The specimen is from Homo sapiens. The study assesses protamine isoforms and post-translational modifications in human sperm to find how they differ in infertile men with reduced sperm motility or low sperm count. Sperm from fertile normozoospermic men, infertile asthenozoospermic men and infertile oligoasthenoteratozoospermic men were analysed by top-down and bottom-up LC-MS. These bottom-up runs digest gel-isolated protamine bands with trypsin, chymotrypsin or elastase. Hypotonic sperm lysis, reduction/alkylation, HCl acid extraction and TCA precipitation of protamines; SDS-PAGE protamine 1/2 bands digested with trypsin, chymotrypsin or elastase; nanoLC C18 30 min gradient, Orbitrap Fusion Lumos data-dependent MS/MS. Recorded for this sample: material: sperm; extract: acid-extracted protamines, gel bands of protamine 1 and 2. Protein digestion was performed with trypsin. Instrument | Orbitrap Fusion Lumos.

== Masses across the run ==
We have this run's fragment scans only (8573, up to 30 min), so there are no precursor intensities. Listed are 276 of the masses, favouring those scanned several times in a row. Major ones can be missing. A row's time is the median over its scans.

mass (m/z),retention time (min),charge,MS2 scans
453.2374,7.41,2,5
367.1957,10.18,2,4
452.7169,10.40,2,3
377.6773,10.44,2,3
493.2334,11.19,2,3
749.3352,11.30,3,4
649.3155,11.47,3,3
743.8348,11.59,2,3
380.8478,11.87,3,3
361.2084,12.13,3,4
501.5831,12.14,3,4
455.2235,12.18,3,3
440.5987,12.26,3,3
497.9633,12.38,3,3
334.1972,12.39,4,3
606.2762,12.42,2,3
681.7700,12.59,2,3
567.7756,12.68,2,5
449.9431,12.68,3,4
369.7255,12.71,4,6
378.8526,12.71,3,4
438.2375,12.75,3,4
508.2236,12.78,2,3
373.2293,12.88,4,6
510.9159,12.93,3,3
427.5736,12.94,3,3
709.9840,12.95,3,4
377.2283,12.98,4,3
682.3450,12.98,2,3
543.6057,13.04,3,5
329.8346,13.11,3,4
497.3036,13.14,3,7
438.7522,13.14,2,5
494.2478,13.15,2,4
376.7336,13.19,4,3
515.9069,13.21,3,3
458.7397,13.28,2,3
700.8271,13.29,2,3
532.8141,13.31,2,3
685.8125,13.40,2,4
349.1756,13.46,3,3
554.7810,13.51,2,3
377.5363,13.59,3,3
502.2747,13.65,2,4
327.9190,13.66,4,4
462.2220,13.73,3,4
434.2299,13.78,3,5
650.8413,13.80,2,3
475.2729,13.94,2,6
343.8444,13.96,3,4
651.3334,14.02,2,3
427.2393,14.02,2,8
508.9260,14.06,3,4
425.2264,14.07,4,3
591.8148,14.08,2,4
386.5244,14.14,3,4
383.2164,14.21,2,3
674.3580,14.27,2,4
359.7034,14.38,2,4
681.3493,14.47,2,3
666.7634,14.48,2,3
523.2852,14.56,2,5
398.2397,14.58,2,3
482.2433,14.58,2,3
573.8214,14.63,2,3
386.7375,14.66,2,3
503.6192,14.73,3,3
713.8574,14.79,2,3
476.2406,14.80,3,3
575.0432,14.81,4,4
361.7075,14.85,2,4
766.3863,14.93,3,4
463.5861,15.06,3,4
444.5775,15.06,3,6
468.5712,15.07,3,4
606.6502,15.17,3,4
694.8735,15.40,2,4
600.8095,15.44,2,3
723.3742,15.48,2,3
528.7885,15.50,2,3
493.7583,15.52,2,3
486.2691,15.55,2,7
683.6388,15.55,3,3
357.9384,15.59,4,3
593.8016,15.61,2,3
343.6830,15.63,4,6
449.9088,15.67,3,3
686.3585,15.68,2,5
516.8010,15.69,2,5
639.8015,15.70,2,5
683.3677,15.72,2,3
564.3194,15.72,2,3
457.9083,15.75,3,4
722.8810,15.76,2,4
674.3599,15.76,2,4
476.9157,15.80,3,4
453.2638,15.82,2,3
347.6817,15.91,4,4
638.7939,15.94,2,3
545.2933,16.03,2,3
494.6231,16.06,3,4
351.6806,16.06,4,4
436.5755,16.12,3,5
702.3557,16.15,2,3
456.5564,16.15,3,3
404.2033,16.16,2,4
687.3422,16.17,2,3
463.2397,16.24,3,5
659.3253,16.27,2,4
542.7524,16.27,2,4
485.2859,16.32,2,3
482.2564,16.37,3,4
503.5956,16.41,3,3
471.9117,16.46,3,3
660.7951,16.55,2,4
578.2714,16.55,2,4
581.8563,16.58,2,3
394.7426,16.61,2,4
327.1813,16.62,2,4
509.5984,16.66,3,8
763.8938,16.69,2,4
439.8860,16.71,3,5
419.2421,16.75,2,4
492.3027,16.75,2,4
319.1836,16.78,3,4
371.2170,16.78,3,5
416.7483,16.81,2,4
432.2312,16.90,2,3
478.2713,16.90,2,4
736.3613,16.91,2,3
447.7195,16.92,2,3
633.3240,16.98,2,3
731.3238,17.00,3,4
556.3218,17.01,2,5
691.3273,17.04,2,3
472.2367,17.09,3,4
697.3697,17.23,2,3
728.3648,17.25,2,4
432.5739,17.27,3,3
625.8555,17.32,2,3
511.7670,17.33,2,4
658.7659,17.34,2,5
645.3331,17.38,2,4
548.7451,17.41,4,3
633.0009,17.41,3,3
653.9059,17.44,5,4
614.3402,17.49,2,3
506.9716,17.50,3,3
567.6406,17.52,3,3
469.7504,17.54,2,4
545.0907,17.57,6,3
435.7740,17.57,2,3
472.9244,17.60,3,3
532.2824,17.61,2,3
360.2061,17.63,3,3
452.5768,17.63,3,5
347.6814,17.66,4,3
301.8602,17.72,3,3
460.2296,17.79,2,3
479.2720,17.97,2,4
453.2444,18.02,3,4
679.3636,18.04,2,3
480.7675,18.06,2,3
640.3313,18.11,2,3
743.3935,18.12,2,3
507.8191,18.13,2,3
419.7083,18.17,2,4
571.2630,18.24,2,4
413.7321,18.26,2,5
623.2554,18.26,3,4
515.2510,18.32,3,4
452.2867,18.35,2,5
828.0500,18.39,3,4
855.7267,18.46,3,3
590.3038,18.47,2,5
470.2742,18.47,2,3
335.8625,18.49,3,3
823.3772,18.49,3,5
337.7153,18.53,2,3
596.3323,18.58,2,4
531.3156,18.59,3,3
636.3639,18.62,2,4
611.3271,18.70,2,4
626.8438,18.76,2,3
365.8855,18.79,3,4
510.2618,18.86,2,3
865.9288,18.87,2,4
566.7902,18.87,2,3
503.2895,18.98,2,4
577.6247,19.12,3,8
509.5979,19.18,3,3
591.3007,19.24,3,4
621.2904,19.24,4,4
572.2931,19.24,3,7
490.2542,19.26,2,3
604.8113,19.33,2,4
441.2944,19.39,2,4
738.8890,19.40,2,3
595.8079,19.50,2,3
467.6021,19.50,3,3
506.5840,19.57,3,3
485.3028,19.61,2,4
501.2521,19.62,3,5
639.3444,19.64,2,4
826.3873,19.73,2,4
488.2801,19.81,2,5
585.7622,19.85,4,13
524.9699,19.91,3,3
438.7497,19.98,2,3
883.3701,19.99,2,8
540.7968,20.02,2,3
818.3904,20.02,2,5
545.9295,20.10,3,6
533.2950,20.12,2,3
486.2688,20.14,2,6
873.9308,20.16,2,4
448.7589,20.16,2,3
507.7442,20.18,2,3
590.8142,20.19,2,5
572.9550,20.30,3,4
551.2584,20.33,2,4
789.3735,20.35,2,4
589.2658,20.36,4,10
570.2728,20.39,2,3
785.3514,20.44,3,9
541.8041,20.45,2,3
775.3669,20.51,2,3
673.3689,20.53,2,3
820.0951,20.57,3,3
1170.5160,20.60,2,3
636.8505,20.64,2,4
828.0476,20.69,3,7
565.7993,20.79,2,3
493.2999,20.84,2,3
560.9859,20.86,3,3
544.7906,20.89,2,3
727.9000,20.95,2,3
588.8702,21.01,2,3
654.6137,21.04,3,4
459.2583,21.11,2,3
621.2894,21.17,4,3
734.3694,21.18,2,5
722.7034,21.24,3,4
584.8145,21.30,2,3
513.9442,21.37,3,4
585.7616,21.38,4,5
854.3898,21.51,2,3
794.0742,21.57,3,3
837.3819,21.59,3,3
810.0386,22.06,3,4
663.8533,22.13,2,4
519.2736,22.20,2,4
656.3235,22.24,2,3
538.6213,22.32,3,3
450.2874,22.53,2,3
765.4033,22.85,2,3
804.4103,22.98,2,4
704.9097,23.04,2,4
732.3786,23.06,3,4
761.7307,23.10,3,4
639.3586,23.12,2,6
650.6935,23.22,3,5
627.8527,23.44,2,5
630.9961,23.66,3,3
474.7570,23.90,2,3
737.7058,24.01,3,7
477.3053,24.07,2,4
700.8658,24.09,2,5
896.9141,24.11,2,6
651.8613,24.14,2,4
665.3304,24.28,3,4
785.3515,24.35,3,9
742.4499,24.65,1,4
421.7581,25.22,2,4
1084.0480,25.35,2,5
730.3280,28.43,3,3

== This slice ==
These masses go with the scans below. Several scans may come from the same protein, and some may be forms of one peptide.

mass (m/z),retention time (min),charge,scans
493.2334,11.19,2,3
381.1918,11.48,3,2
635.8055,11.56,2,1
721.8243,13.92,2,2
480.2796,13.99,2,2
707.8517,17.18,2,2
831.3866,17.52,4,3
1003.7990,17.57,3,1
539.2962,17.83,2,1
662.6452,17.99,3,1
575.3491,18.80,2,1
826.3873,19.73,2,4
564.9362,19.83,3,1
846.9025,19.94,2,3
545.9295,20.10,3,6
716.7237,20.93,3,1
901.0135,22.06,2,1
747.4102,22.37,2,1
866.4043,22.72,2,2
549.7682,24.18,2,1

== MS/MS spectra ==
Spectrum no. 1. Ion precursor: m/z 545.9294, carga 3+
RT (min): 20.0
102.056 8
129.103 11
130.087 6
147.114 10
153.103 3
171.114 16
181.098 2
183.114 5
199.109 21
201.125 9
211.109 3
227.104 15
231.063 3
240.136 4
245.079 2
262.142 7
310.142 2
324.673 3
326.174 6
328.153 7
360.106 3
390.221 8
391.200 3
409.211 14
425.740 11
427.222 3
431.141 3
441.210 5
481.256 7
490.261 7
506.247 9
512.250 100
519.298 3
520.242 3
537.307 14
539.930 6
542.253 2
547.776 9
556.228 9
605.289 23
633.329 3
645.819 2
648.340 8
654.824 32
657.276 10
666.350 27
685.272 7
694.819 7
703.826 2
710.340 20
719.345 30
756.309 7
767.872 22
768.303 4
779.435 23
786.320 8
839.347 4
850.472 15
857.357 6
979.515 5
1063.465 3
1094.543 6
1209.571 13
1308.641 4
Labelled peaks: y1 +K 147.114 | y2 +D 262.142 | y3 +F 409.211 | y4 +K 537.307 | y5 +E 666.350 | y6 +L 779.435 | y6^2+ 390.221 | y7 +A 850.472 | y7^2+ 425.740 | y8 +E 979.515 | y8^2+ 490.261 | y9 +D 1094.543 | y9^2+ 547.776 | y10 +D 1209.571 | y10^2+ 605.289 | y11 +V 1308.641 | y11^2+ 654.824 | y12^2+ +E 719.345 | y13^2+ +P 767.872 | y13^3+ 512.250 | b2 +TP 199.109 | b3 +E 328.153 | b4 +V 427.222 | b5 +D 542.253 | b6 +D 657.276 | b7 +E 786.320 | b8 +A 857.357 | y1-H2O 129.103 | y1-NH3 130.087 | y3-H2O 391.200 | y4-H2O 519.298 | y5-H2O 648.340 | y5-H2O^2+ 324.673 | y8-H2O^2+ 481.256 | y11-H2O^2+ 645.819 | y12-H2O^2+ 710.340 | b2-H2O 181.098 | b3-H2O 310.142 | b7-H2O 768.303 | b8-H2O 839.347 | a2 171.114 | p-H2O^3+ 539.930 | internal-PE 227.104 | internal-DD 231.063 | internal-DE 245.079 | internal-PEV 326.174 | internal-DDE 360.106 | internal-DDEA 431.141 | internal-EKFD 520.242 | internal-PEVDD 556.228 | internal-PEVDDE 685.272 | imm. E 102.056
Best hit: TPEVDDEALEKFDK
Est. probability: 99%
Source protein: Beta-lactoglobulin (LGB, P02754, Bos taurus), a common contaminant

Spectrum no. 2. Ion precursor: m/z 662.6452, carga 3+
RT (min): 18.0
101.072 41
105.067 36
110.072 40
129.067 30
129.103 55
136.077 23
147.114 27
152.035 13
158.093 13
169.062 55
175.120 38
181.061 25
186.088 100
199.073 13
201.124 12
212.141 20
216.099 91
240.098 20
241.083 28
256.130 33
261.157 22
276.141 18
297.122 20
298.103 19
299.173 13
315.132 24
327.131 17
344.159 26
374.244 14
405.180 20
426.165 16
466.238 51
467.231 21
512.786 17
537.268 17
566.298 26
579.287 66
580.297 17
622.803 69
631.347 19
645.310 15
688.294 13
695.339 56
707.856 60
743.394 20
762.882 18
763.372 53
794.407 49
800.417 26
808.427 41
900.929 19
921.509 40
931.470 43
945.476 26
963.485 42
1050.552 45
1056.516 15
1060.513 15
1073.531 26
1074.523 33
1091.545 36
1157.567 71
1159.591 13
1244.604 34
Labelled peaks: y1 +R 175.120 | y3 +YE 467.231 | y4 +V 566.298 | y5 +E 695.339 | y6 +V 794.407 | y7 +H 931.470 | y7^2+ 466.238 | y8 +E 1060.513 | y9 +P 1157.567 | y9^2+ 579.287 | y10 +S 1244.604 | y10^2+ 622.803 | y12^2+ +GL 707.856 | y15^2+ +EEQ 900.929 | b2 +GQ 186.088 | b3 +E 315.132 | y13-H2O^2+ 762.882 | y13-NH3^2+ 763.372 | b2-NH3 169.062 | b3-H2O 297.122 | b3-NH3 298.103 | b4-H2O 426.165 | a2 158.093 | internal-LS 201.124 | internal-QGL 299.173 | imm. Q 101.072 | imm. H 110.072 | imm. Y 136.077
Best hit: GQEEQGLSPEHVEVYER
Est. probability: 99%
Source protein: Protamine-2 (PRM2, P04554)

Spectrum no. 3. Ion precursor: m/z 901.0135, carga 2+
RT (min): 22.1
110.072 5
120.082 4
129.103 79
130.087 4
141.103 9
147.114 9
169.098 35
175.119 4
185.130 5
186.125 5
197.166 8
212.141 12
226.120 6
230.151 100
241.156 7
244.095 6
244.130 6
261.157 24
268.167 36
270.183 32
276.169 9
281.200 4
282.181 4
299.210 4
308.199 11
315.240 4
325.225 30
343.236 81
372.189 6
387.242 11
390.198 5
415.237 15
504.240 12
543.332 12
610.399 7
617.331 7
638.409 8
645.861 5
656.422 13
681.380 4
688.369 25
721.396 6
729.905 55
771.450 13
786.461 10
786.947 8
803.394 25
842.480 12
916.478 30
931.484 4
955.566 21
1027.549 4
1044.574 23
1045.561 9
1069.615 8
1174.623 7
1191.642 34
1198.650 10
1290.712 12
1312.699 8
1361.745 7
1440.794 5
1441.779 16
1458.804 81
Labelled peaks: y1 +K 147.114 | y2 +N 261.157 | y3 +E 390.198 | y4 +N 504.240 | y5 +L 617.331 | y6 +A 688.369 | y7 +D 803.394 | y8 +I 916.478 | y9 +K 1044.574 | y10 +F 1191.642 | y11 +V 1290.712 | y11^2+ 645.861 | y12 +A 1361.745 | y12^2+ 681.380 | y13 +P 1458.804 | y13^2+ 729.905 | b2 +TK 230.151 | b3 +I 343.236 | b6 +PAV 610.399 | y1-H2O 129.103 | y1-NH3 130.087 | y2-NH3 244.130 | y3-H2O 372.189 | y9-NH3 1027.549 | y10-NH3 1174.623 | y13-H2O 1440.794 | y13-NH3 1441.779 | y13-NH3^2+ 721.396 | b2-H2O 212.141 | b3-H2O 325.225 | a3 315.240 | internal-PA-CO 141.103 | internal-PA 169.098 | internal-AL 185.130 | internal-NE 244.095 | internal-PAV 268.167 | internal-IPA 282.181 | internal-PAVF 415.237 | internal-PAVFK 543.332 | imm. F 120.082
Best hit: TKIPAVFKIDALNENK
Est. probability: 99%
Source protein: Beta-lactoglobulin (LGB, P02754, Bos taurus), a common contaminant

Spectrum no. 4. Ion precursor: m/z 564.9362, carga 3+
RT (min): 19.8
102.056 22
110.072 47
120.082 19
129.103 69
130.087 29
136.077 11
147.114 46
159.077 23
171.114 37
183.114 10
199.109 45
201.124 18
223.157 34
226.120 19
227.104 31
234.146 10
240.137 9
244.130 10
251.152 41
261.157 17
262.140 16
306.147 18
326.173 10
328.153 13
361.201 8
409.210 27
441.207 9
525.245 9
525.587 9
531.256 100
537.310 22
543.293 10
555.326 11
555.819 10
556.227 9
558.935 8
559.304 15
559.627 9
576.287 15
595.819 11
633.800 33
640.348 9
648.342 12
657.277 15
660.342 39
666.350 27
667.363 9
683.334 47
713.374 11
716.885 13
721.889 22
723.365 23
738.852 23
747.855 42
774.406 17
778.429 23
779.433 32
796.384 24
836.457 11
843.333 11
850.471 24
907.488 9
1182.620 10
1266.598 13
Compared with scan 1, the neutral mass is about 57.02 Da heavier. Shared peaks include scan 1's b6, y1, y2, y3, y4, y5, y6 and y7. Moved by the same mass, divided by the ion's charge: scan 1's y9^2+ to 576.287, y10 to 1266.598, y10^2+ to 633.800, y11^2+ to 683.334, y12^2+ to 747.855.
Labelled peaks: y1 +K 147.114 | y2 +D 262.140 | y3 +F 409.210 | y4 +K 537.310 | y5 +E 666.350 | y6 +L 779.433 | y7 +A 850.471 | y9^2+ +DE[Carbamidomethyl] 576.287 | y10 +D 1266.598 | y10^2+ 633.800 | y11^2+ +V 683.334 | y12^2+ +E 747.855 | y13^2+ +P 796.384 | y13^3+ 531.256 | b2 +TP 199.109 | b3 +E 328.153 | b6 +VDD 657.277 | y1-H2O 129.103 | y1-NH3 130.087 | y2-H2O 244.130 | y5-H2O 648.342 | y12-H2O^2+ 738.852 | a2 171.114 | p-H2O^3+ 558.935 | internal-PE 227.104 | internal-PEV 326.173 | internal-PEVDD 556.227 | imm. E 102.056 | imm. F 120.082
Best hit: TPEVDDE[Carbamidomethyl]ALEKFDK
Est. probability: 70%
Could also be: TPEVDD[Carbamidomethyl]EALEKFDK (5%)
These differ only in where the modification sits.
Source protein: Beta-lactoglobulin (LGB, P02754, Bos taurus), a common contaminant, if the peptide is right

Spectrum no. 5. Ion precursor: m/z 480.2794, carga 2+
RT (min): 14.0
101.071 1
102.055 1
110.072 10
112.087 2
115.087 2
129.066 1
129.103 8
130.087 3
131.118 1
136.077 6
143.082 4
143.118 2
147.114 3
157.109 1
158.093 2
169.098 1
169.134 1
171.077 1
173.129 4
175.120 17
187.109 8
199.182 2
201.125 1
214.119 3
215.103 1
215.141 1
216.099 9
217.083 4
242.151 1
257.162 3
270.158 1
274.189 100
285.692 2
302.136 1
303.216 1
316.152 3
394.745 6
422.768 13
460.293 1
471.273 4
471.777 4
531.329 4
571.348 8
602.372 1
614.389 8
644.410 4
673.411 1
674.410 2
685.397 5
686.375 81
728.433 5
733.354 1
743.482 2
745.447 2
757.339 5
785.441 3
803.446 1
Labelled peaks: y1 +R 175.120 | y2 +V 274.189 | b2 +TL 215.141 | b5 +DKL 571.348 | b6 +D 686.375 | b7 +V 785.441 | y1-H2O 157.109 | y1-NH3 158.093 | y2-NH3 257.162 | p-H2O^2+ 471.273 | internal-DV-CO 187.109 | internal-DV 215.103 | imm. R-NH3 112.087 | p-H2O^2+ 13C 471.777
Best hit: TLDKLDVR
Est. probability: 80%
Source protein: Phosphoglycerate kinase 2 (PGK2, P07205), if the peptide is right

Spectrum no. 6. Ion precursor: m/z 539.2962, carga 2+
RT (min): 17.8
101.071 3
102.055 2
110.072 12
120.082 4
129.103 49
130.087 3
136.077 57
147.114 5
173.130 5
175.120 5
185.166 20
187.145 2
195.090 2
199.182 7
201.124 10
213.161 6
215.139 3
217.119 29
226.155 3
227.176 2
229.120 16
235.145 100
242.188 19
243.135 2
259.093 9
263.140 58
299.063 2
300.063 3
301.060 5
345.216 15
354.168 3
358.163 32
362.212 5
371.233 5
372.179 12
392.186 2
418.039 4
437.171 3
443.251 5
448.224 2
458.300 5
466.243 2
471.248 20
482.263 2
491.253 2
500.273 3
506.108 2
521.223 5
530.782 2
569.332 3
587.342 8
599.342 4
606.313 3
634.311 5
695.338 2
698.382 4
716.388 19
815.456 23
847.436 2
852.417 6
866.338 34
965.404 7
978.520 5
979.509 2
Labelled peaks: y2 +PT 217.119 | y3 +K 345.216 | y4 +L 458.300 | y5 +E 587.342 | y6 +E 716.388 | y7 +V 815.456 | y8 +Y 978.520 | b2 +VY 263.140 | b3 +V 362.212 | b4 +E 491.253 | y1-H2O 102.055 | y5-H2O 569.332 | y6-H2O 698.382 | a2 235.145 | p-NH3^2+ 530.782 | internal-VE-CO 201.124 | internal-EL-CO 215.139 | internal-KP 226.155 | internal-VE 229.120 | internal-LK 242.188 | internal-EL 243.135 | internal-EE 259.093 | internal-EEL-H2O 354.168 | internal-VEE 358.163 | internal-ELK 371.233 | internal-EEL 372.179 | internal-YVE 392.186 | internal-VEEL 471.248 | internal-EELK 500.273 | internal-YVEE 521.223 | imm. Y 136.077
Best hit: VYVEELKPT
Est. probability: 99%
Source protein: Beta-lactoglobulin (LGB, P02754, Bos taurus), a common contaminant

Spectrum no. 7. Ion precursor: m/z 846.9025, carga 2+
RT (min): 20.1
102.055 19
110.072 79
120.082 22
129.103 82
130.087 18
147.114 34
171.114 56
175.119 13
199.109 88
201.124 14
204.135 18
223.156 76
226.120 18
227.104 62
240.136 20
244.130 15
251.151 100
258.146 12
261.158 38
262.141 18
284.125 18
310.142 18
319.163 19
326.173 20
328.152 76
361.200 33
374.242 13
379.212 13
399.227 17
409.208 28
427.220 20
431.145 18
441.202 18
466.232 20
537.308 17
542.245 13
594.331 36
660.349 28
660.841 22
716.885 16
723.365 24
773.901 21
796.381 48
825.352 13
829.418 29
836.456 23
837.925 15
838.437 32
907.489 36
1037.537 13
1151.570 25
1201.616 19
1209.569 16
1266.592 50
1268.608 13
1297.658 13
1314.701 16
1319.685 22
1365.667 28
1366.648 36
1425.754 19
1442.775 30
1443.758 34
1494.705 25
Labelled peaks: y1 +K 147.114 | y2 +D 262.141 | y3 +F 409.208 | y4 +K 537.308 | y5 +E[Carbamidomethyl] 723.365 | y6 +L 836.456 | y7 +A 907.489 | y9 +DE 1151.570 | y10 +D 1266.592 | y11 +V 1365.667 | y12 +E 1494.705 | y13^2+ +P 796.381 | b2 +TP 199.109 | b3 +E 328.152 | b4 +V 427.220 | b5 +D 542.245 | y1-H2O 129.103 | y1-NH3 130.087 | y2-H2O 244.130 | b3-H2O 310.142 | a2 171.114 | a4 399.227 | internal-PEV 326.173 | internal-DDEA 431.145 | internal-PEVD 441.202 | imm. E 102.055 | imm. F 120.082
Best hit: TPEVDDEALE[Carbamidomethyl]KFDK
Est. probability: 40%
Could also be: TPEVDDEALEK[Carbamidomethyl]FDK (20%); TPEVDDEALEKFD[Carbamidomethyl]K (10%)
These differ only in where the modification sits.
Source protein: Beta-lactoglobulin (LGB, P02754, Bos taurus), a common contaminant, if the peptide is right

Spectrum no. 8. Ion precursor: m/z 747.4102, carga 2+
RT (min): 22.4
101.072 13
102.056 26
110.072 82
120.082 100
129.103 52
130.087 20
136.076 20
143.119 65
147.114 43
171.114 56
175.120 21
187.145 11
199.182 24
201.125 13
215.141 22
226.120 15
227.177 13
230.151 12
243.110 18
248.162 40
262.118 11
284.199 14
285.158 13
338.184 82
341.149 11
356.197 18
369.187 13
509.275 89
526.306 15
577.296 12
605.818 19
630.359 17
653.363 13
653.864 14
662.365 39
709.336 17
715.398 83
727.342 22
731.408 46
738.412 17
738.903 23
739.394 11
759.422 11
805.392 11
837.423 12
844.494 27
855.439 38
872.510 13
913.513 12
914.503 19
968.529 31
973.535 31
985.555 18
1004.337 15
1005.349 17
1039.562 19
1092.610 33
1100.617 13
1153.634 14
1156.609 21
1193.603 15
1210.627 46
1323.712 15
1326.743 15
Labelled peaks: y1 +K 147.114 | y2 +T 248.162 | y4 +NF 509.275 | y5 +W[Dioxidation] 727.342 | y6 +K 855.439 | y7 +I 968.529 | y8 +A 1039.562 | y10 +GN 1210.627 | y10^2+ 605.818 | y11 +L 1323.712 | y11^2+ 662.365 | b2 +GI 171.114 | b3 +L 284.199 | b6 +GNA 526.306 | b9 +IKW[Dioxidation] 985.555 | y1-H2O 129.103 | y1-NH3 130.087 | y2-H2O 230.151 | y5-H2O 709.336 | y6-H2O 837.423 | y10-NH3 1193.603 | y11-H2O^2+ 653.363 | a2 143.119 | p-H2O^2+ 738.412 | p-NH3^2+ 738.903 | internal-IL-CO 199.182 | internal-IL 227.177 | internal-GNA 243.110 | internal-NF 262.118 | internal-LGN 285.158 | internal-LGNA 356.197 | imm. F 120.082 | y11-H2O^2+ 13C 653.864
Best hit: GILGNAIKW[Dioxidation]NFTK
Est. probability: 90%
Source protein: Phospholipid hydroperoxide glutathione peroxidase GPX4 (GPX4, P36969)

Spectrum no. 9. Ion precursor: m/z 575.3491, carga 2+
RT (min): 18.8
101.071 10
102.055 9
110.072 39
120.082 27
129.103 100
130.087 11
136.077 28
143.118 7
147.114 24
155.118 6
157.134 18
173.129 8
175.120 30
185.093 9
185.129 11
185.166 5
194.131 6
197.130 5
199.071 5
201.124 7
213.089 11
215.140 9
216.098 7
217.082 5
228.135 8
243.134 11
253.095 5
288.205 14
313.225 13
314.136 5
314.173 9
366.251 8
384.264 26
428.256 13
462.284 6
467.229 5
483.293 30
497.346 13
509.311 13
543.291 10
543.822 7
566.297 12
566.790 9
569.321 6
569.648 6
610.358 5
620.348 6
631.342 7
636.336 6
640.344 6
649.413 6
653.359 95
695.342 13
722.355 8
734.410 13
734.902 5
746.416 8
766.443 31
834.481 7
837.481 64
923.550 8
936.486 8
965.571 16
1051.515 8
Labelled peaks: y1 +R 175.120 | y2 +I 288.205 | y5 +PMH 653.359 | y6 +L 766.443 | y7 +A 837.481 | y8 +K 965.571 | y8^2+ 483.293 | b2 +AL 185.129 | b3 +K 313.225 | b4 +A 384.264 | b5 +L 497.346 | y5-NH3 636.336 | b4-H2O 366.251 | a2 157.134 | imm. H 110.072
Best hit: ALKALPMHIR
Est. probability: 99%
Source protein: Beta-lactoglobulin (LGB, P02754, Bos taurus), a common contaminant

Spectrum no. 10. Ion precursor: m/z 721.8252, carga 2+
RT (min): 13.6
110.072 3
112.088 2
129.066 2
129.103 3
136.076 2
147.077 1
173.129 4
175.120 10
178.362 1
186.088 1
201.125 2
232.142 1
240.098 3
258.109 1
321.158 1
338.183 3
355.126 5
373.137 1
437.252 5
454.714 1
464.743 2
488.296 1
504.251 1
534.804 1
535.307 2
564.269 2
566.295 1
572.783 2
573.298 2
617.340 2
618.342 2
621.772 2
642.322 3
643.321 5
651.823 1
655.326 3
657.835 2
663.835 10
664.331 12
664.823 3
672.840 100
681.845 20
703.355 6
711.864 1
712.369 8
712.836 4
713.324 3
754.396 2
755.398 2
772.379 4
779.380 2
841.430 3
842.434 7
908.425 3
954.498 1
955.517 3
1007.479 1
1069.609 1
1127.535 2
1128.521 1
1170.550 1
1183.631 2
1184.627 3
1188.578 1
Labelled peaks: y1 +R 175.120 | y2 +Y 338.183 | y3 +V 437.252 | y4 +E 566.295 | y5 +H 703.355 | y9^2+ 621.772 | b2 +SL 201.125 | b5 +SER 573.298 | y2-NH3 321.158 | y6-H3PO4 772.379 | y7-H3PO4^2+ 464.743 | y9-H3PO4^2+ 572.783 | b6-H3PO4 642.322 | b7-H3PO4 779.380 | b8-H3PO4 908.425 | b8-H3PO4^2+ 454.714 | b9-H3PO4^2+ 504.251 | b10-H3PO4 1170.550 | a2 173.129 | p-H3PO4^2+ 672.840 | imm. H 110.072 | imm. R-NH3 112.088 | imm. Y 136.076
Best hit: SLSERS[Phospho]HEVYR
Est. probability: 99%
Source protein: Protamine-2 (PRM2, P04554)

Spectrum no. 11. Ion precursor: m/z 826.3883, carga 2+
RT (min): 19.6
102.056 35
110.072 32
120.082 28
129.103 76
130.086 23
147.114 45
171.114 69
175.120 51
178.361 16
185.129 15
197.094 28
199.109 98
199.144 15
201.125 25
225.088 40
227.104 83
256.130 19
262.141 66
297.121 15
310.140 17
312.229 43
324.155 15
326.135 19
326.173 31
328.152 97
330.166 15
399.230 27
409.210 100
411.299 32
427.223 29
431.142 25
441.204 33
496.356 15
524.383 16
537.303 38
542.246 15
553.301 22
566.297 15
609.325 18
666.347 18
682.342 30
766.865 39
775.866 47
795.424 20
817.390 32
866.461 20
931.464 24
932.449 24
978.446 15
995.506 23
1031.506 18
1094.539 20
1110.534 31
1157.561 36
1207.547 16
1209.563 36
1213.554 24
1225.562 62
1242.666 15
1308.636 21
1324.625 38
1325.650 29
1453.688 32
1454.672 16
Labelled peaks: no assignments
Best hit: not identified

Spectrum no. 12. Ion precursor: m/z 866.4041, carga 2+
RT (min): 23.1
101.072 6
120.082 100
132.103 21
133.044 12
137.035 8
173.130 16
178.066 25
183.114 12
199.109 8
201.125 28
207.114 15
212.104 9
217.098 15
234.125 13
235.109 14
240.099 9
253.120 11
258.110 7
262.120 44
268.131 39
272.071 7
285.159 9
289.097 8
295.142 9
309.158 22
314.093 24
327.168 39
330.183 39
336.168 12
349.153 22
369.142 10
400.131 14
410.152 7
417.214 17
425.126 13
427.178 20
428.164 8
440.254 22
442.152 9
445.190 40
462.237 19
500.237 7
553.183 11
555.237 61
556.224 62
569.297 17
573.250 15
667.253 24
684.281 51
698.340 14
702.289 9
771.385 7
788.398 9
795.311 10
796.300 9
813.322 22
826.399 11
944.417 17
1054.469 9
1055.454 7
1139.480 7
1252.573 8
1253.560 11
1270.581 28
Labelled peaks: y1 +I 132.103 | y2 +H[Oxidation] 285.159 | y3 +C[Carbamidomethyl] 445.190 | y4 +Q 573.250 | y5 +E 702.289 | y7 +LE 944.417 | y10 +PTQ 1270.581 | b2 +LS 201.125 | b4 +FN 462.237 | b7 +PTQ 788.398 | y3-H2O 427.178 | y4-H2O 555.237 | y4-NH3 556.224 | y5-H2O 684.281 | y6-H2O 813.322 | y8-H2O 1054.469 | y8-NH3 1055.454 | y10-H2O 1252.573 | y10-NH3 1253.560 | b2-H2O 183.114 | b3-H2O 330.183 | a2 173.130 | internal-PT 199.109 | internal-SF-CO 207.114 | internal-NP 212.104 | internal-SF-H2O 217.098 | internal-FN-CO 234.125 | internal-SF 235.109 | internal-EQ-H2O 240.099 | internal-EQ 258.110 | internal-FN 262.120 | internal-QC[Carbamidomethyl] 289.097 | internal-PTQ-H2O 309.158 | internal-C[Carbamidomethyl]H[Oxidation] 314.093 | internal-PTQ 327.168 | internal-SFN 349.153 | internal-PTQL 440.254 | internal-QC[Carbamidomethyl]H[Oxidation] 442.152 | internal-QLEE 500.237 | internal-PTQLE 569.297 | internal-PTQLEE 698.340 | imm. Q 101.072 | imm. F 120.082 | imm. C(cam) 133.044
Best hit: LSFNPTQLEEQC[Carbamidomethyl]H[Oxidation]I
Est. probability: 90%
Source protein: Beta-lactoglobulin (LGB, P02754, Bos taurus), a common contaminant

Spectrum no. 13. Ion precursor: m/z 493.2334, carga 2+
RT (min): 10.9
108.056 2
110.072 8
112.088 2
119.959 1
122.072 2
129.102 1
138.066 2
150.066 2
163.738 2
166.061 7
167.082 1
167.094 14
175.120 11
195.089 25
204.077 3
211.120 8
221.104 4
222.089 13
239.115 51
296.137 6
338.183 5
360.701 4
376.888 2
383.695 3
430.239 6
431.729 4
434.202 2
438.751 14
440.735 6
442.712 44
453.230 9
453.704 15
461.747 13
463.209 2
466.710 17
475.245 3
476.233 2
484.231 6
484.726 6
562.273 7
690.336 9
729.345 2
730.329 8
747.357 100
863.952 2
Labelled peaks: y1 +R 175.120 | y2 +Y 338.183 | y3 +H 475.245 | y4 +S 562.273 | y5 +Q 690.336 | y6 +G 747.357 | y7^2+ +H 442.712 | b2 +TH 239.115 | b3 +G 296.137 | y6-H2O 729.345 | y6-NH3 730.329 | y7-NH3^2+ 434.202 | b2-H2O 221.104 | a2 211.120 | p-H2O^2+ 484.231 | p-NH3^2+ 484.726 | internal-HG-CO 167.094 | internal-HG 195.089 | imm. H 110.072 | imm. R-NH3 112.088
Best hit: THGQSHYR
Est. probability: 99%
Source protein: Protamine-2 (PRM2, P04554)

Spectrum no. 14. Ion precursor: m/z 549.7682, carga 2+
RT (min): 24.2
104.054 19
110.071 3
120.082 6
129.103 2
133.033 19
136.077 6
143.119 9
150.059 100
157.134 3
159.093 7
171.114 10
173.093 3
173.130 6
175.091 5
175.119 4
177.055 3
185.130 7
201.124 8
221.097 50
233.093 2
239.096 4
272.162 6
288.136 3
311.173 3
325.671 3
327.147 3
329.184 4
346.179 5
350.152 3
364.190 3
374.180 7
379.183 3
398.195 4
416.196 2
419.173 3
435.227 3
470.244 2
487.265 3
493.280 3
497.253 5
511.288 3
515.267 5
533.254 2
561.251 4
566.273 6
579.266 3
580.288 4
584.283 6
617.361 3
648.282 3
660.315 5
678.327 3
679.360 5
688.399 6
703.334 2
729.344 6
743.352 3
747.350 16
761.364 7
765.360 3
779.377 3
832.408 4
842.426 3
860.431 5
Labelled peaks: y1 +M 150.059 | y2 +A 221.097 | y5 +YSL 584.283 | b2 +VA 171.114 | b4 +GT 329.184 | b5 +W 515.267 | b6 +Y 678.327 | b7 +S 765.360 | y5-H2O 566.273 | b4-H2O 311.173 | b5-H2O 497.253 | b6-H2O 660.315 | b7-H2O 747.350 | b8-H2O 860.431 | a2 143.119 | internal-LA-CO 157.134 | internal-SL-CO 173.130 | internal-LA 185.130 | internal-SL 201.124 | internal-SLA 272.162 | internal-TW 288.136 | internal-YSL-H2O 346.179 | internal-WY 350.152 | internal-YSL 364.190 | internal-AGTW 416.196 | internal-YSLA 435.227 | imm. M 104.054 | imm. Y 136.077 | imm. W 159.093
Best hit: VAGTWYSLAM
Est. probability: 99%
Source protein: Beta-lactoglobulin (LGB, P02754, Bos taurus), a common contaminant

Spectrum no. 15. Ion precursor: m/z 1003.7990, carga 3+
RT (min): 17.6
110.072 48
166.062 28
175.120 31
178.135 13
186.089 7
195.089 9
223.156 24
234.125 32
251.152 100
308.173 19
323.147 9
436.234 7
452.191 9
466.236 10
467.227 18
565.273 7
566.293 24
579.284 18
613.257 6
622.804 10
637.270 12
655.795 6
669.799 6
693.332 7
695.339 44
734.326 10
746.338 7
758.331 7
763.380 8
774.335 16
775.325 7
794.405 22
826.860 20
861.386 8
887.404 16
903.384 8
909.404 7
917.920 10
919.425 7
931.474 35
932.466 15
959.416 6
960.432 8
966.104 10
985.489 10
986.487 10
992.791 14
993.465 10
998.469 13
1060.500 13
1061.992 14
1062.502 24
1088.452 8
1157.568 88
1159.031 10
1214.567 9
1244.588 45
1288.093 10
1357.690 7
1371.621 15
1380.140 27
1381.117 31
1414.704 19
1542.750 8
Relative to scan 2, the neutral mass is about 1023.46 Da heavier. Recurring here: scan 2's y6, y7, y7^2+, y8, y9, y9^2+, y10 and y10^2+.
Labelled peaks: y1 +R 175.120 | y3 +YE 467.227 | y4 +V 566.293 | y5 +E 695.339 | y6 +V 794.405 | y7 +H 931.474 | y7^2+ 466.236 | y8 +E 1060.500 | y9 +P 1157.568 | y9^2+ 579.284 | y10 +S 1244.588 | y10^2+ 622.804 | y11 +L 1357.690 | y12 +G 1414.704 | y13 +Q 1542.750 | y17^2+ 993.465 | y18^2+ +H 1061.992 | y20^2+ +GH 1159.031 | y24^2+ 1380.140 | y25^3+ +H 966.104 | b2 +LH 251.152 | b3 +G 308.173 | b4 +Q 436.234 | b5 +E 565.273 | b6 +Q 693.332 | b8 +GH 887.404 | b12^2+ 669.799 | b13^2+ +E 734.326 | b15^2+ +QG 826.860 | y13-NH3^2+ 763.380 | y21-NH3^2+ 1214.567 | y24-NH3^2+ 1371.621 | b17-H2O^2+ 917.920 | a2 223.156 | internal-GQ 186.089 | internal-HG 195.089 | internal-HGQ 323.147 | internal-HGQE 452.191 | imm. H 110.072 | y18^2+ 13C 1062.502
Best hit: LHGQEQGHHGQEEQGLSPEHVEVYER
Est. probability: 99%
Source protein: Protamine-2 (PRM2, P04554)

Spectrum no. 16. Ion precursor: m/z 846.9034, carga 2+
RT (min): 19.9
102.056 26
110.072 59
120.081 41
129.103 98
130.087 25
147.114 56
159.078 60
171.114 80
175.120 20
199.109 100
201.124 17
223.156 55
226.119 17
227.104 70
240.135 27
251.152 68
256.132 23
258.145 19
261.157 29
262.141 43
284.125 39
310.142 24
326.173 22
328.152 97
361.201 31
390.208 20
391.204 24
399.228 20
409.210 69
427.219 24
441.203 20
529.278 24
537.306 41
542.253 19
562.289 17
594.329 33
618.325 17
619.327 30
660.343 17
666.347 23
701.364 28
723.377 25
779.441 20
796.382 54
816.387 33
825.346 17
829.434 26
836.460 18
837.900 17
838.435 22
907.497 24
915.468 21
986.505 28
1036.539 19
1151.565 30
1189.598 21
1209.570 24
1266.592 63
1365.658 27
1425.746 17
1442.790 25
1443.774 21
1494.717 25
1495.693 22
Relative to scan 1, the neutral mass is about 57.03 Da heavier. The peaks in common include that scan's b2, b3, b4, b5, y1, y2, y3 and y4. Moved by the same mass: that scan's y5 to 723.377, y6 to 836.460, y7 to 907.497, y8 to 1036.539, y9 to 1151.565.
Labelled peaks: y1 +K 147.114 | y2 +D 262.141 | y3 +F 409.210 | y4 +K 537.306 | y5 +E[Carbamidomethyl] 723.377 | y6 +L 836.460 | y7 +A 907.497 | y8 +E 1036.539 | y9 +D 1151.565 | y10 +D 1266.592 | y11 +V 1365.658 | y12 +E 1494.717 | y13^2+ +P 796.382 | b2 +TP 199.109 | b3 +E 328.152 | b4 +V 427.219 | b5 +D 542.253 | y1-H2O 129.103 | y1-NH3 130.087 | y3-H2O 391.204 | b3-H2O 310.142 | a2 171.114 | a4 399.228 | p-H2O^2+ 837.900 | internal-PE 227.104 | internal-PEV 326.173 | internal-PEVD 441.203 | imm. E 102.056 | imm. F 120.081
Best hit: TPEVDDEALE[Carbamidomethyl]KFDK
Est. probability: 55%
Could also be: TPEVDDEALEK[Carbamidomethyl]FDK (10%)
These differ only in where the modification sits.
Source protein: Beta-lactoglobulin (LGB, P02754, Bos taurus), a common contaminant, if the peptide is right

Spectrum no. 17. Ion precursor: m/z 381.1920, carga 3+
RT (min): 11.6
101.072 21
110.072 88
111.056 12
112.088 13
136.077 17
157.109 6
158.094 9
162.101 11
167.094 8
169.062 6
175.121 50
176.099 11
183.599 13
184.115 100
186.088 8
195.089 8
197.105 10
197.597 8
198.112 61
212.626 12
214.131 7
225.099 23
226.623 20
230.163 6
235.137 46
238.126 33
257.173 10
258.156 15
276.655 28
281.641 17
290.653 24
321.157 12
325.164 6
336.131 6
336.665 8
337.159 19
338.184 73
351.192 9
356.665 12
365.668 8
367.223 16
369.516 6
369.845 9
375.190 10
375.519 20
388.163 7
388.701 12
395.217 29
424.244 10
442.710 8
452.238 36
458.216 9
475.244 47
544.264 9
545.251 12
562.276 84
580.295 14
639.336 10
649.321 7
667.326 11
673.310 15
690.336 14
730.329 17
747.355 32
Compared with scan 13, the neutral mass is about 156.10 Da heavier. Shared peaks include scan 13's y1, y2, y3, y4, y5, y6 and y7^2+. Moved by the same mass: that scan's b2 to 395.217 (b3 here), b3 to 452.238 (b4 here).
Labelled peaks: y1 +R 175.121 | y2 +Y 338.184 | y3 +H 475.244 | y3^2+ 238.126 | y4 +S 562.276 | y4^2+ 281.641 | y5 +Q 690.336 | y6 +G 747.355 | y7^2+ +H 442.710 | b2 +RT 258.156 | b3 +H 395.217 | b3^2+ 198.112 | b4 +G 452.238 | b4^2+ 226.623 | b5 +Q 580.295 | b5^2+ 290.653 | b6 +S 667.326 | y1-H2O 157.109 | y1-NH3 158.094 | y2-NH3 321.157 | y3-NH3 458.216 | y4-H2O 544.264 | y4-NH3 545.251 | y5-NH3 673.310 | y5-H2O^2+ 336.665 | y5-NH3^2+ 337.159 | y6-NH3 730.329 | y6-NH3^2+ 365.668 | b6-H2O 649.321 | b6-H2O^2+ 325.164 | a2 230.163 | a3 367.223 | a4 424.244 | a6 639.336 | p-H2O^3+ 375.190 | p-NH3^3+ 375.519 | internal-HG-CO 167.094 | internal-GQ 186.088 | internal-HG 195.089 | internal-SH-CO 197.105 | internal-SH 225.099 | internal-SHY 388.163 | imm. Q 101.072 | imm. H 110.072 | imm. R-NH3 112.088 | imm. Y 136.077
Best hit: RTHGQSHYR
Est. probability: 99%
Source protein: Protamine-2 (PRM2, P04554)

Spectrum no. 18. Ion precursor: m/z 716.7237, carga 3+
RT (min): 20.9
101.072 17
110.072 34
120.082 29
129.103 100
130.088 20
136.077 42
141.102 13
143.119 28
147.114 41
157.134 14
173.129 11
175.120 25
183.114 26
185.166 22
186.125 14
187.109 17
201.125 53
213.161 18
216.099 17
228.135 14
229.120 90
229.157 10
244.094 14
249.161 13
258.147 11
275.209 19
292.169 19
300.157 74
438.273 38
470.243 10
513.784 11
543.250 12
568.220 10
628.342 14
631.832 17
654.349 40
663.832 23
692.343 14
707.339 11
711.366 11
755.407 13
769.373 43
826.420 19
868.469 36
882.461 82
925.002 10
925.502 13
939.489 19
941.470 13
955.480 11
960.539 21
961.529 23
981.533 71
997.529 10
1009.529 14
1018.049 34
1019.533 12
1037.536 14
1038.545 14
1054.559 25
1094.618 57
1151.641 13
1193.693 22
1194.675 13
Labelled peaks: y1 +K 147.114 | y2 +K 275.209 | y3 +Y 438.273 | y5 +TD 654.349 | y6 +D 769.373 | y7 +L 882.461 | y8 +V 981.533 | y9 +L 1094.618 | y10 +V 1193.693 | y14^2+ 868.469 | y15^2+ +L 925.002 | y16^2+ +A 960.539 | y17^2+ +D 1018.049 | b2 +ID 229.120 | b3 +A 300.157 | b8 955.480 | b9 +V 1054.559 | y1-H2O 129.103 | y1-NH3 130.088 | y17-NH3^2+ 1009.529 | b9-NH3 1037.536 | a2 201.125 | internal-VL-CO 185.166 | internal-VL 213.161 | internal-LN 228.135 | internal-YK 292.169 | imm. Y 136.077 | y15^2+ 13C 925.502 | b9-NH3 13C 1038.545
Best hit: IDALNE[Carbamidomethyl]NKVLVLDTDYKK
Est. probability: 50%
Could also be: IDALNENK[Carbamidomethyl]VLVLDTDYKK (20%)
These differ only in where the modification sits.
Source protein: Beta-lactoglobulin (LGB, P02754, Bos taurus), a common contaminant, if the peptide is right

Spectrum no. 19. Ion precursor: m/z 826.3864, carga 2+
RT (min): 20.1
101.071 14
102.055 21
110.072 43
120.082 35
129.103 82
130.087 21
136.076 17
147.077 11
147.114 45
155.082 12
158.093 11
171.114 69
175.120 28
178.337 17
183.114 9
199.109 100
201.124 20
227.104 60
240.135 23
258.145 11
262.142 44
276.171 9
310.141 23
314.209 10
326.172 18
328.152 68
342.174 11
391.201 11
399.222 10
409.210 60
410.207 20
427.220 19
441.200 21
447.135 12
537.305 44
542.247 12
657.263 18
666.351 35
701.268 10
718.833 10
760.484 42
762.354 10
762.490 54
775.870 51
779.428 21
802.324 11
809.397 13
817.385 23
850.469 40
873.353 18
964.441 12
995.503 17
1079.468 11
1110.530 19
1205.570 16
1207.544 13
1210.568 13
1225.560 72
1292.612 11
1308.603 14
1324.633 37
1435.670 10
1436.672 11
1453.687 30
Labelled peaks: no assignments
Best hit: no peptide assigned

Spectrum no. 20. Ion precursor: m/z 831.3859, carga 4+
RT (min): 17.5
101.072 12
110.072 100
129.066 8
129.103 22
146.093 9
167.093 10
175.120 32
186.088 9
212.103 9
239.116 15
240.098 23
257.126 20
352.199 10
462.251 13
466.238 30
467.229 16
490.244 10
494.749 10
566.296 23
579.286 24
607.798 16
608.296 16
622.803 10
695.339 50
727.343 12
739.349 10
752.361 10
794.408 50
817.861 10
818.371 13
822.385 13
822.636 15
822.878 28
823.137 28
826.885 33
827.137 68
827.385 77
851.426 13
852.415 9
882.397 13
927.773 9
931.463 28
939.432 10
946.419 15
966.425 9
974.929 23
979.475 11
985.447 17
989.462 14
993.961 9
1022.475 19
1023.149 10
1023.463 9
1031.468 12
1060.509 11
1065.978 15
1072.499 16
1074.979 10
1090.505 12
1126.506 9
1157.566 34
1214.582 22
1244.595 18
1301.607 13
Labelled peaks: y1 +R 175.120 | y3 +YE 467.229 | y4 +V 566.296 | y5 +E 695.339 | y6 +V 794.408 | y7 +H 931.463 | y7^2+ 466.238 | y8 +E 1060.509 | y9 +P 1157.566 | y9^2+ 579.286 | y10 +S 1244.595 | y10^2+ 622.803 | y18^2+ 1090.505 | y18^3+ 727.343 | y24^3+ 939.432 | b2 +QQ 257.126 | b2-H2O 239.116 | b2-NH3 240.098 | b3-H2O 352.199 | b4-NH3 490.244 | b10-NH3 1126.506 | b14-NH3^2+ 817.861 | b16-NH3^2+ 946.419 | b17-NH3^2+ 974.929 | b18-NH3^2+ 1031.468 | b19-NH3^2+ 1074.979 | a1 101.072 | p-H2O^4+ 826.885 | p-NH3^4+ 827.137 | internal-GQ 186.088 | imm. H 110.072 | p-NH3^4+ 13C 827.385
Best hit: QQLHGQEQGHH[Carbamidomethyl]GQEEQGLSPEHVEVYER
Est. probability: 10%
Could also be: QQLHGQEQGHHGQE[Carbamidomethyl]EQGLSPEHVEVYER (10%); QQLHGQEQGHHGQEE[Carbamidomethyl]QGLSPEHVEVYER (10%)
These differ only in where the modification sits.
Source protein: Protamine-2 (PRM2, P04554), if the peptide is right

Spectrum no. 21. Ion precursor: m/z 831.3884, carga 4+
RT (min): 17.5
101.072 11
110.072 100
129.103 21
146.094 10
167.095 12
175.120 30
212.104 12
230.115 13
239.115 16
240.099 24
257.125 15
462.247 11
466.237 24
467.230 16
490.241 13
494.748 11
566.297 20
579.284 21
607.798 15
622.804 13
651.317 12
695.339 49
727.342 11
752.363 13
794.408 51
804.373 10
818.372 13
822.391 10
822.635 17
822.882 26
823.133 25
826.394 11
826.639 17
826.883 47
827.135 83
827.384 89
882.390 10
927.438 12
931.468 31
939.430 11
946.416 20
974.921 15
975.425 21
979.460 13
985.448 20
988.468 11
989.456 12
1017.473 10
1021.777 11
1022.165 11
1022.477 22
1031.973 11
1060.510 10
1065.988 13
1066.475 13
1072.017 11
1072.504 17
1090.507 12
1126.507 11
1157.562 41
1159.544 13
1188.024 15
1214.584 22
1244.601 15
Labelled peaks: no assignments
Best hit: no confident match

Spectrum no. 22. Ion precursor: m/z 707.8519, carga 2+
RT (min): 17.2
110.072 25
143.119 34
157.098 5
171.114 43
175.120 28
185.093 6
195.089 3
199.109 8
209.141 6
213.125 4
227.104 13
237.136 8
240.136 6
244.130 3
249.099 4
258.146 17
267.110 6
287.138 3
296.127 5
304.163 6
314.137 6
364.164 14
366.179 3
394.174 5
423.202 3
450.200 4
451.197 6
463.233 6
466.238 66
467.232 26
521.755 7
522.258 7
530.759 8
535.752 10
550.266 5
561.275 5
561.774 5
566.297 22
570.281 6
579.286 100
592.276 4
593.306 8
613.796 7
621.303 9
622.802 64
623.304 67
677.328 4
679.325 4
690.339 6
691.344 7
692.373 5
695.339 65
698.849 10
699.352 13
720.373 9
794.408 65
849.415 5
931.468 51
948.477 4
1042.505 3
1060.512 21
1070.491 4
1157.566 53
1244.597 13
Compared with scan 2, the neutral mass is about 571.22 Da lighter. Recurring here: that scan's y6, y7, y7^2+, y8, y9, y9^2+, y10 and y10^2+.
Labelled peaks: y1 +R 175.120 | y2 +E 304.163 | y3 +Y 467.232 | y4 +V 566.297 | y5 +E 695.339 | y6 +V 794.408 | y7 +H 931.468 | y7^2+ 466.238 | y8 +E 1060.512 | y8^2+ 530.759 | y9 +P 1157.566 | y9^2+ 579.286 | y10 +S 1244.597 | y10^2+ 622.802 | b2 +GL 171.114 | b3 +S 258.146 | b6 +PEH 621.303 | b7 +V 720.373 | b8 +E 849.415 | b9 +V 948.477 | y2-NH3 287.138 | y3-NH3 450.200 | y5-H2O 677.328 | y8-H2O 1042.505 | y8-H2O^2+ 521.755 | y9-H2O^2+ 570.281 | y10-H2O^2+ 613.796 | b3-H2O 240.136 | a2 143.119 | a6 593.306 | a7 692.373 | p-H2O^2+ 698.849 | internal-SP-CO 157.098 | internal-SP 185.093 | internal-PE-CO 199.109 | internal-HV-CO 209.141 | internal-PE 227.104 | internal-HV 237.136 | internal-EH-H2O 249.099 | internal-EH 267.110 | internal-SPE-H2O 296.127 | internal-SPE 314.137 | internal-PEH 364.164 | internal-EHV 366.179 | internal-SPEH 451.197 | internal-PEHV 463.233 | internal-PEHVE 592.276 | internal-PEHVEV 691.344 | imm. H 110.072 | y8-H2O^2+ 13C 522.258 | y10^2+ 13C 623.304 | p-H2O^2+ 13C 699.352
Best hit: GLSPEHVEVYER
Est. probability: 99%
Source protein: Protamine-2 (PRM2, P04554)

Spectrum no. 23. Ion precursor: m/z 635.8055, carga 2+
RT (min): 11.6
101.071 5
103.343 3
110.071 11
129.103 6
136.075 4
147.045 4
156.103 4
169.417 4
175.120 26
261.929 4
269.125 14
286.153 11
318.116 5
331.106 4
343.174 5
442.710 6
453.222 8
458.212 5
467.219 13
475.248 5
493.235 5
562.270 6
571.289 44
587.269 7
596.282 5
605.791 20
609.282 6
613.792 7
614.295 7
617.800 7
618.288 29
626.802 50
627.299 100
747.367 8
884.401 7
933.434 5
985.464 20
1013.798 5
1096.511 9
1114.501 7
Relative to scan 17, this peptide measures about 129.04 Da heavier. Recurring here: scan 17's y1, y3, y4, y6 and y7^2+.
Labelled peaks: y1 +R 175.120 | y3 +HY 475.248 | y4 +S 562.270 | y6 +GQ 747.367 | y7 +H 884.401 | y7^2+ 442.710 | y8 +T 985.464 | y8^2+ 493.235 | y9^2+ +R 571.289 | b2 +ER 286.153 | b8 933.434 | b8^2+ 467.219 | b9 +Y 1096.511 | y3-NH3 458.212 | b2-NH3 269.125 | p-H2O^2+ 626.802 | p-NH3^2+ 627.299 | imm. Q 101.071 | imm. H 110.071 | imm. Y 136.075
Best hit: ERTHGQSHYR
Est. probability: 99%
Source protein: Protamine-2 (PRM2, P04554)

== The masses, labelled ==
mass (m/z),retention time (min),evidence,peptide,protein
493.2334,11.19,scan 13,THGQSHYR,PRM2
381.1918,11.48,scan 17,RTHGQSHYR,PRM2
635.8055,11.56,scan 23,ERTHGQSHYR,PRM2
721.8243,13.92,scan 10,SLSERS[Phospho]HEVYR,PRM2
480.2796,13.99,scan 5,TLDKLDVR (uncertain),"PGK2, if the peptide is right"
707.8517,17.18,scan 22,GLSPEHVEVYER,PRM2
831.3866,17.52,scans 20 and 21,QQLHGQEQGHH[Carbamidomethyl]GQEEQGLSPEHVEVYER (only a guess),"PRM2, if the peptide is right"
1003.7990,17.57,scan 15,LHGQEQGHHGQEEQGLSPEHVEVYER,PRM2
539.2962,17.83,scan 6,VYVEELKPT,"LGB of Bos taurus, a contaminant"
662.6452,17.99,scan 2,GQEEQGLSPEHVEVYER,PRM2
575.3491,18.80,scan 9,ALKALPMHIR,"LGB of Bos taurus, a contaminant"
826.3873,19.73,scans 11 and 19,no label,-
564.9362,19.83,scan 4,TPEVDDE[Carbamidomethyl]ALEKFDK (uncertain),"LGB of Bos taurus, a contaminant, if the peptide is right"
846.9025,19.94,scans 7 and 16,TPEVDDEALE[Carbamidomethyl]KFDK (uncertain),"LGB of Bos taurus, a contaminant, if the peptide is right"
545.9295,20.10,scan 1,TPEVDDEALEKFDK,"LGB of Bos taurus, a contaminant"
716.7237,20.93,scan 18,IDALNE[Carbamidomethyl]NKVLVLDTDYKK (uncertain),"LGB of Bos taurus, a contaminant, if the peptide is right"
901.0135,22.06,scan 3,TKIPAVFKIDALNENK,"LGB of Bos taurus, a contaminant"
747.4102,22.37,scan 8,GILGNAIKW[Dioxidation]NFTK,GPX4
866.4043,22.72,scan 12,LSFNPTQLEEQC[Carbamidomethyl]H[Oxidation]I,"LGB of Bos taurus, a contaminant"
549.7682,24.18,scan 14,VAGTWYSLAM,"LGB of Bos taurus, a contaminant"

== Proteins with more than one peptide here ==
- Scans 1, 3, 6, 9, 12 and 14: 6 peptides of Beta-lactoglobulin (LGB, P02754, Bos taurus), a common contaminant. These scans cover residues 31-40, 57-65, 92-107 and 141-178 of its 178 residues. Scans 4, 7, 16 and 18 may belong here too.
- Scans 2, 10, 13, 15, 17, 22 and 23: 7 peptides of Protamine-2 (PRM2, P04554). These scans cover residues 8-18 and 21-54 of its 102 residues. Scan 20 may belong here too.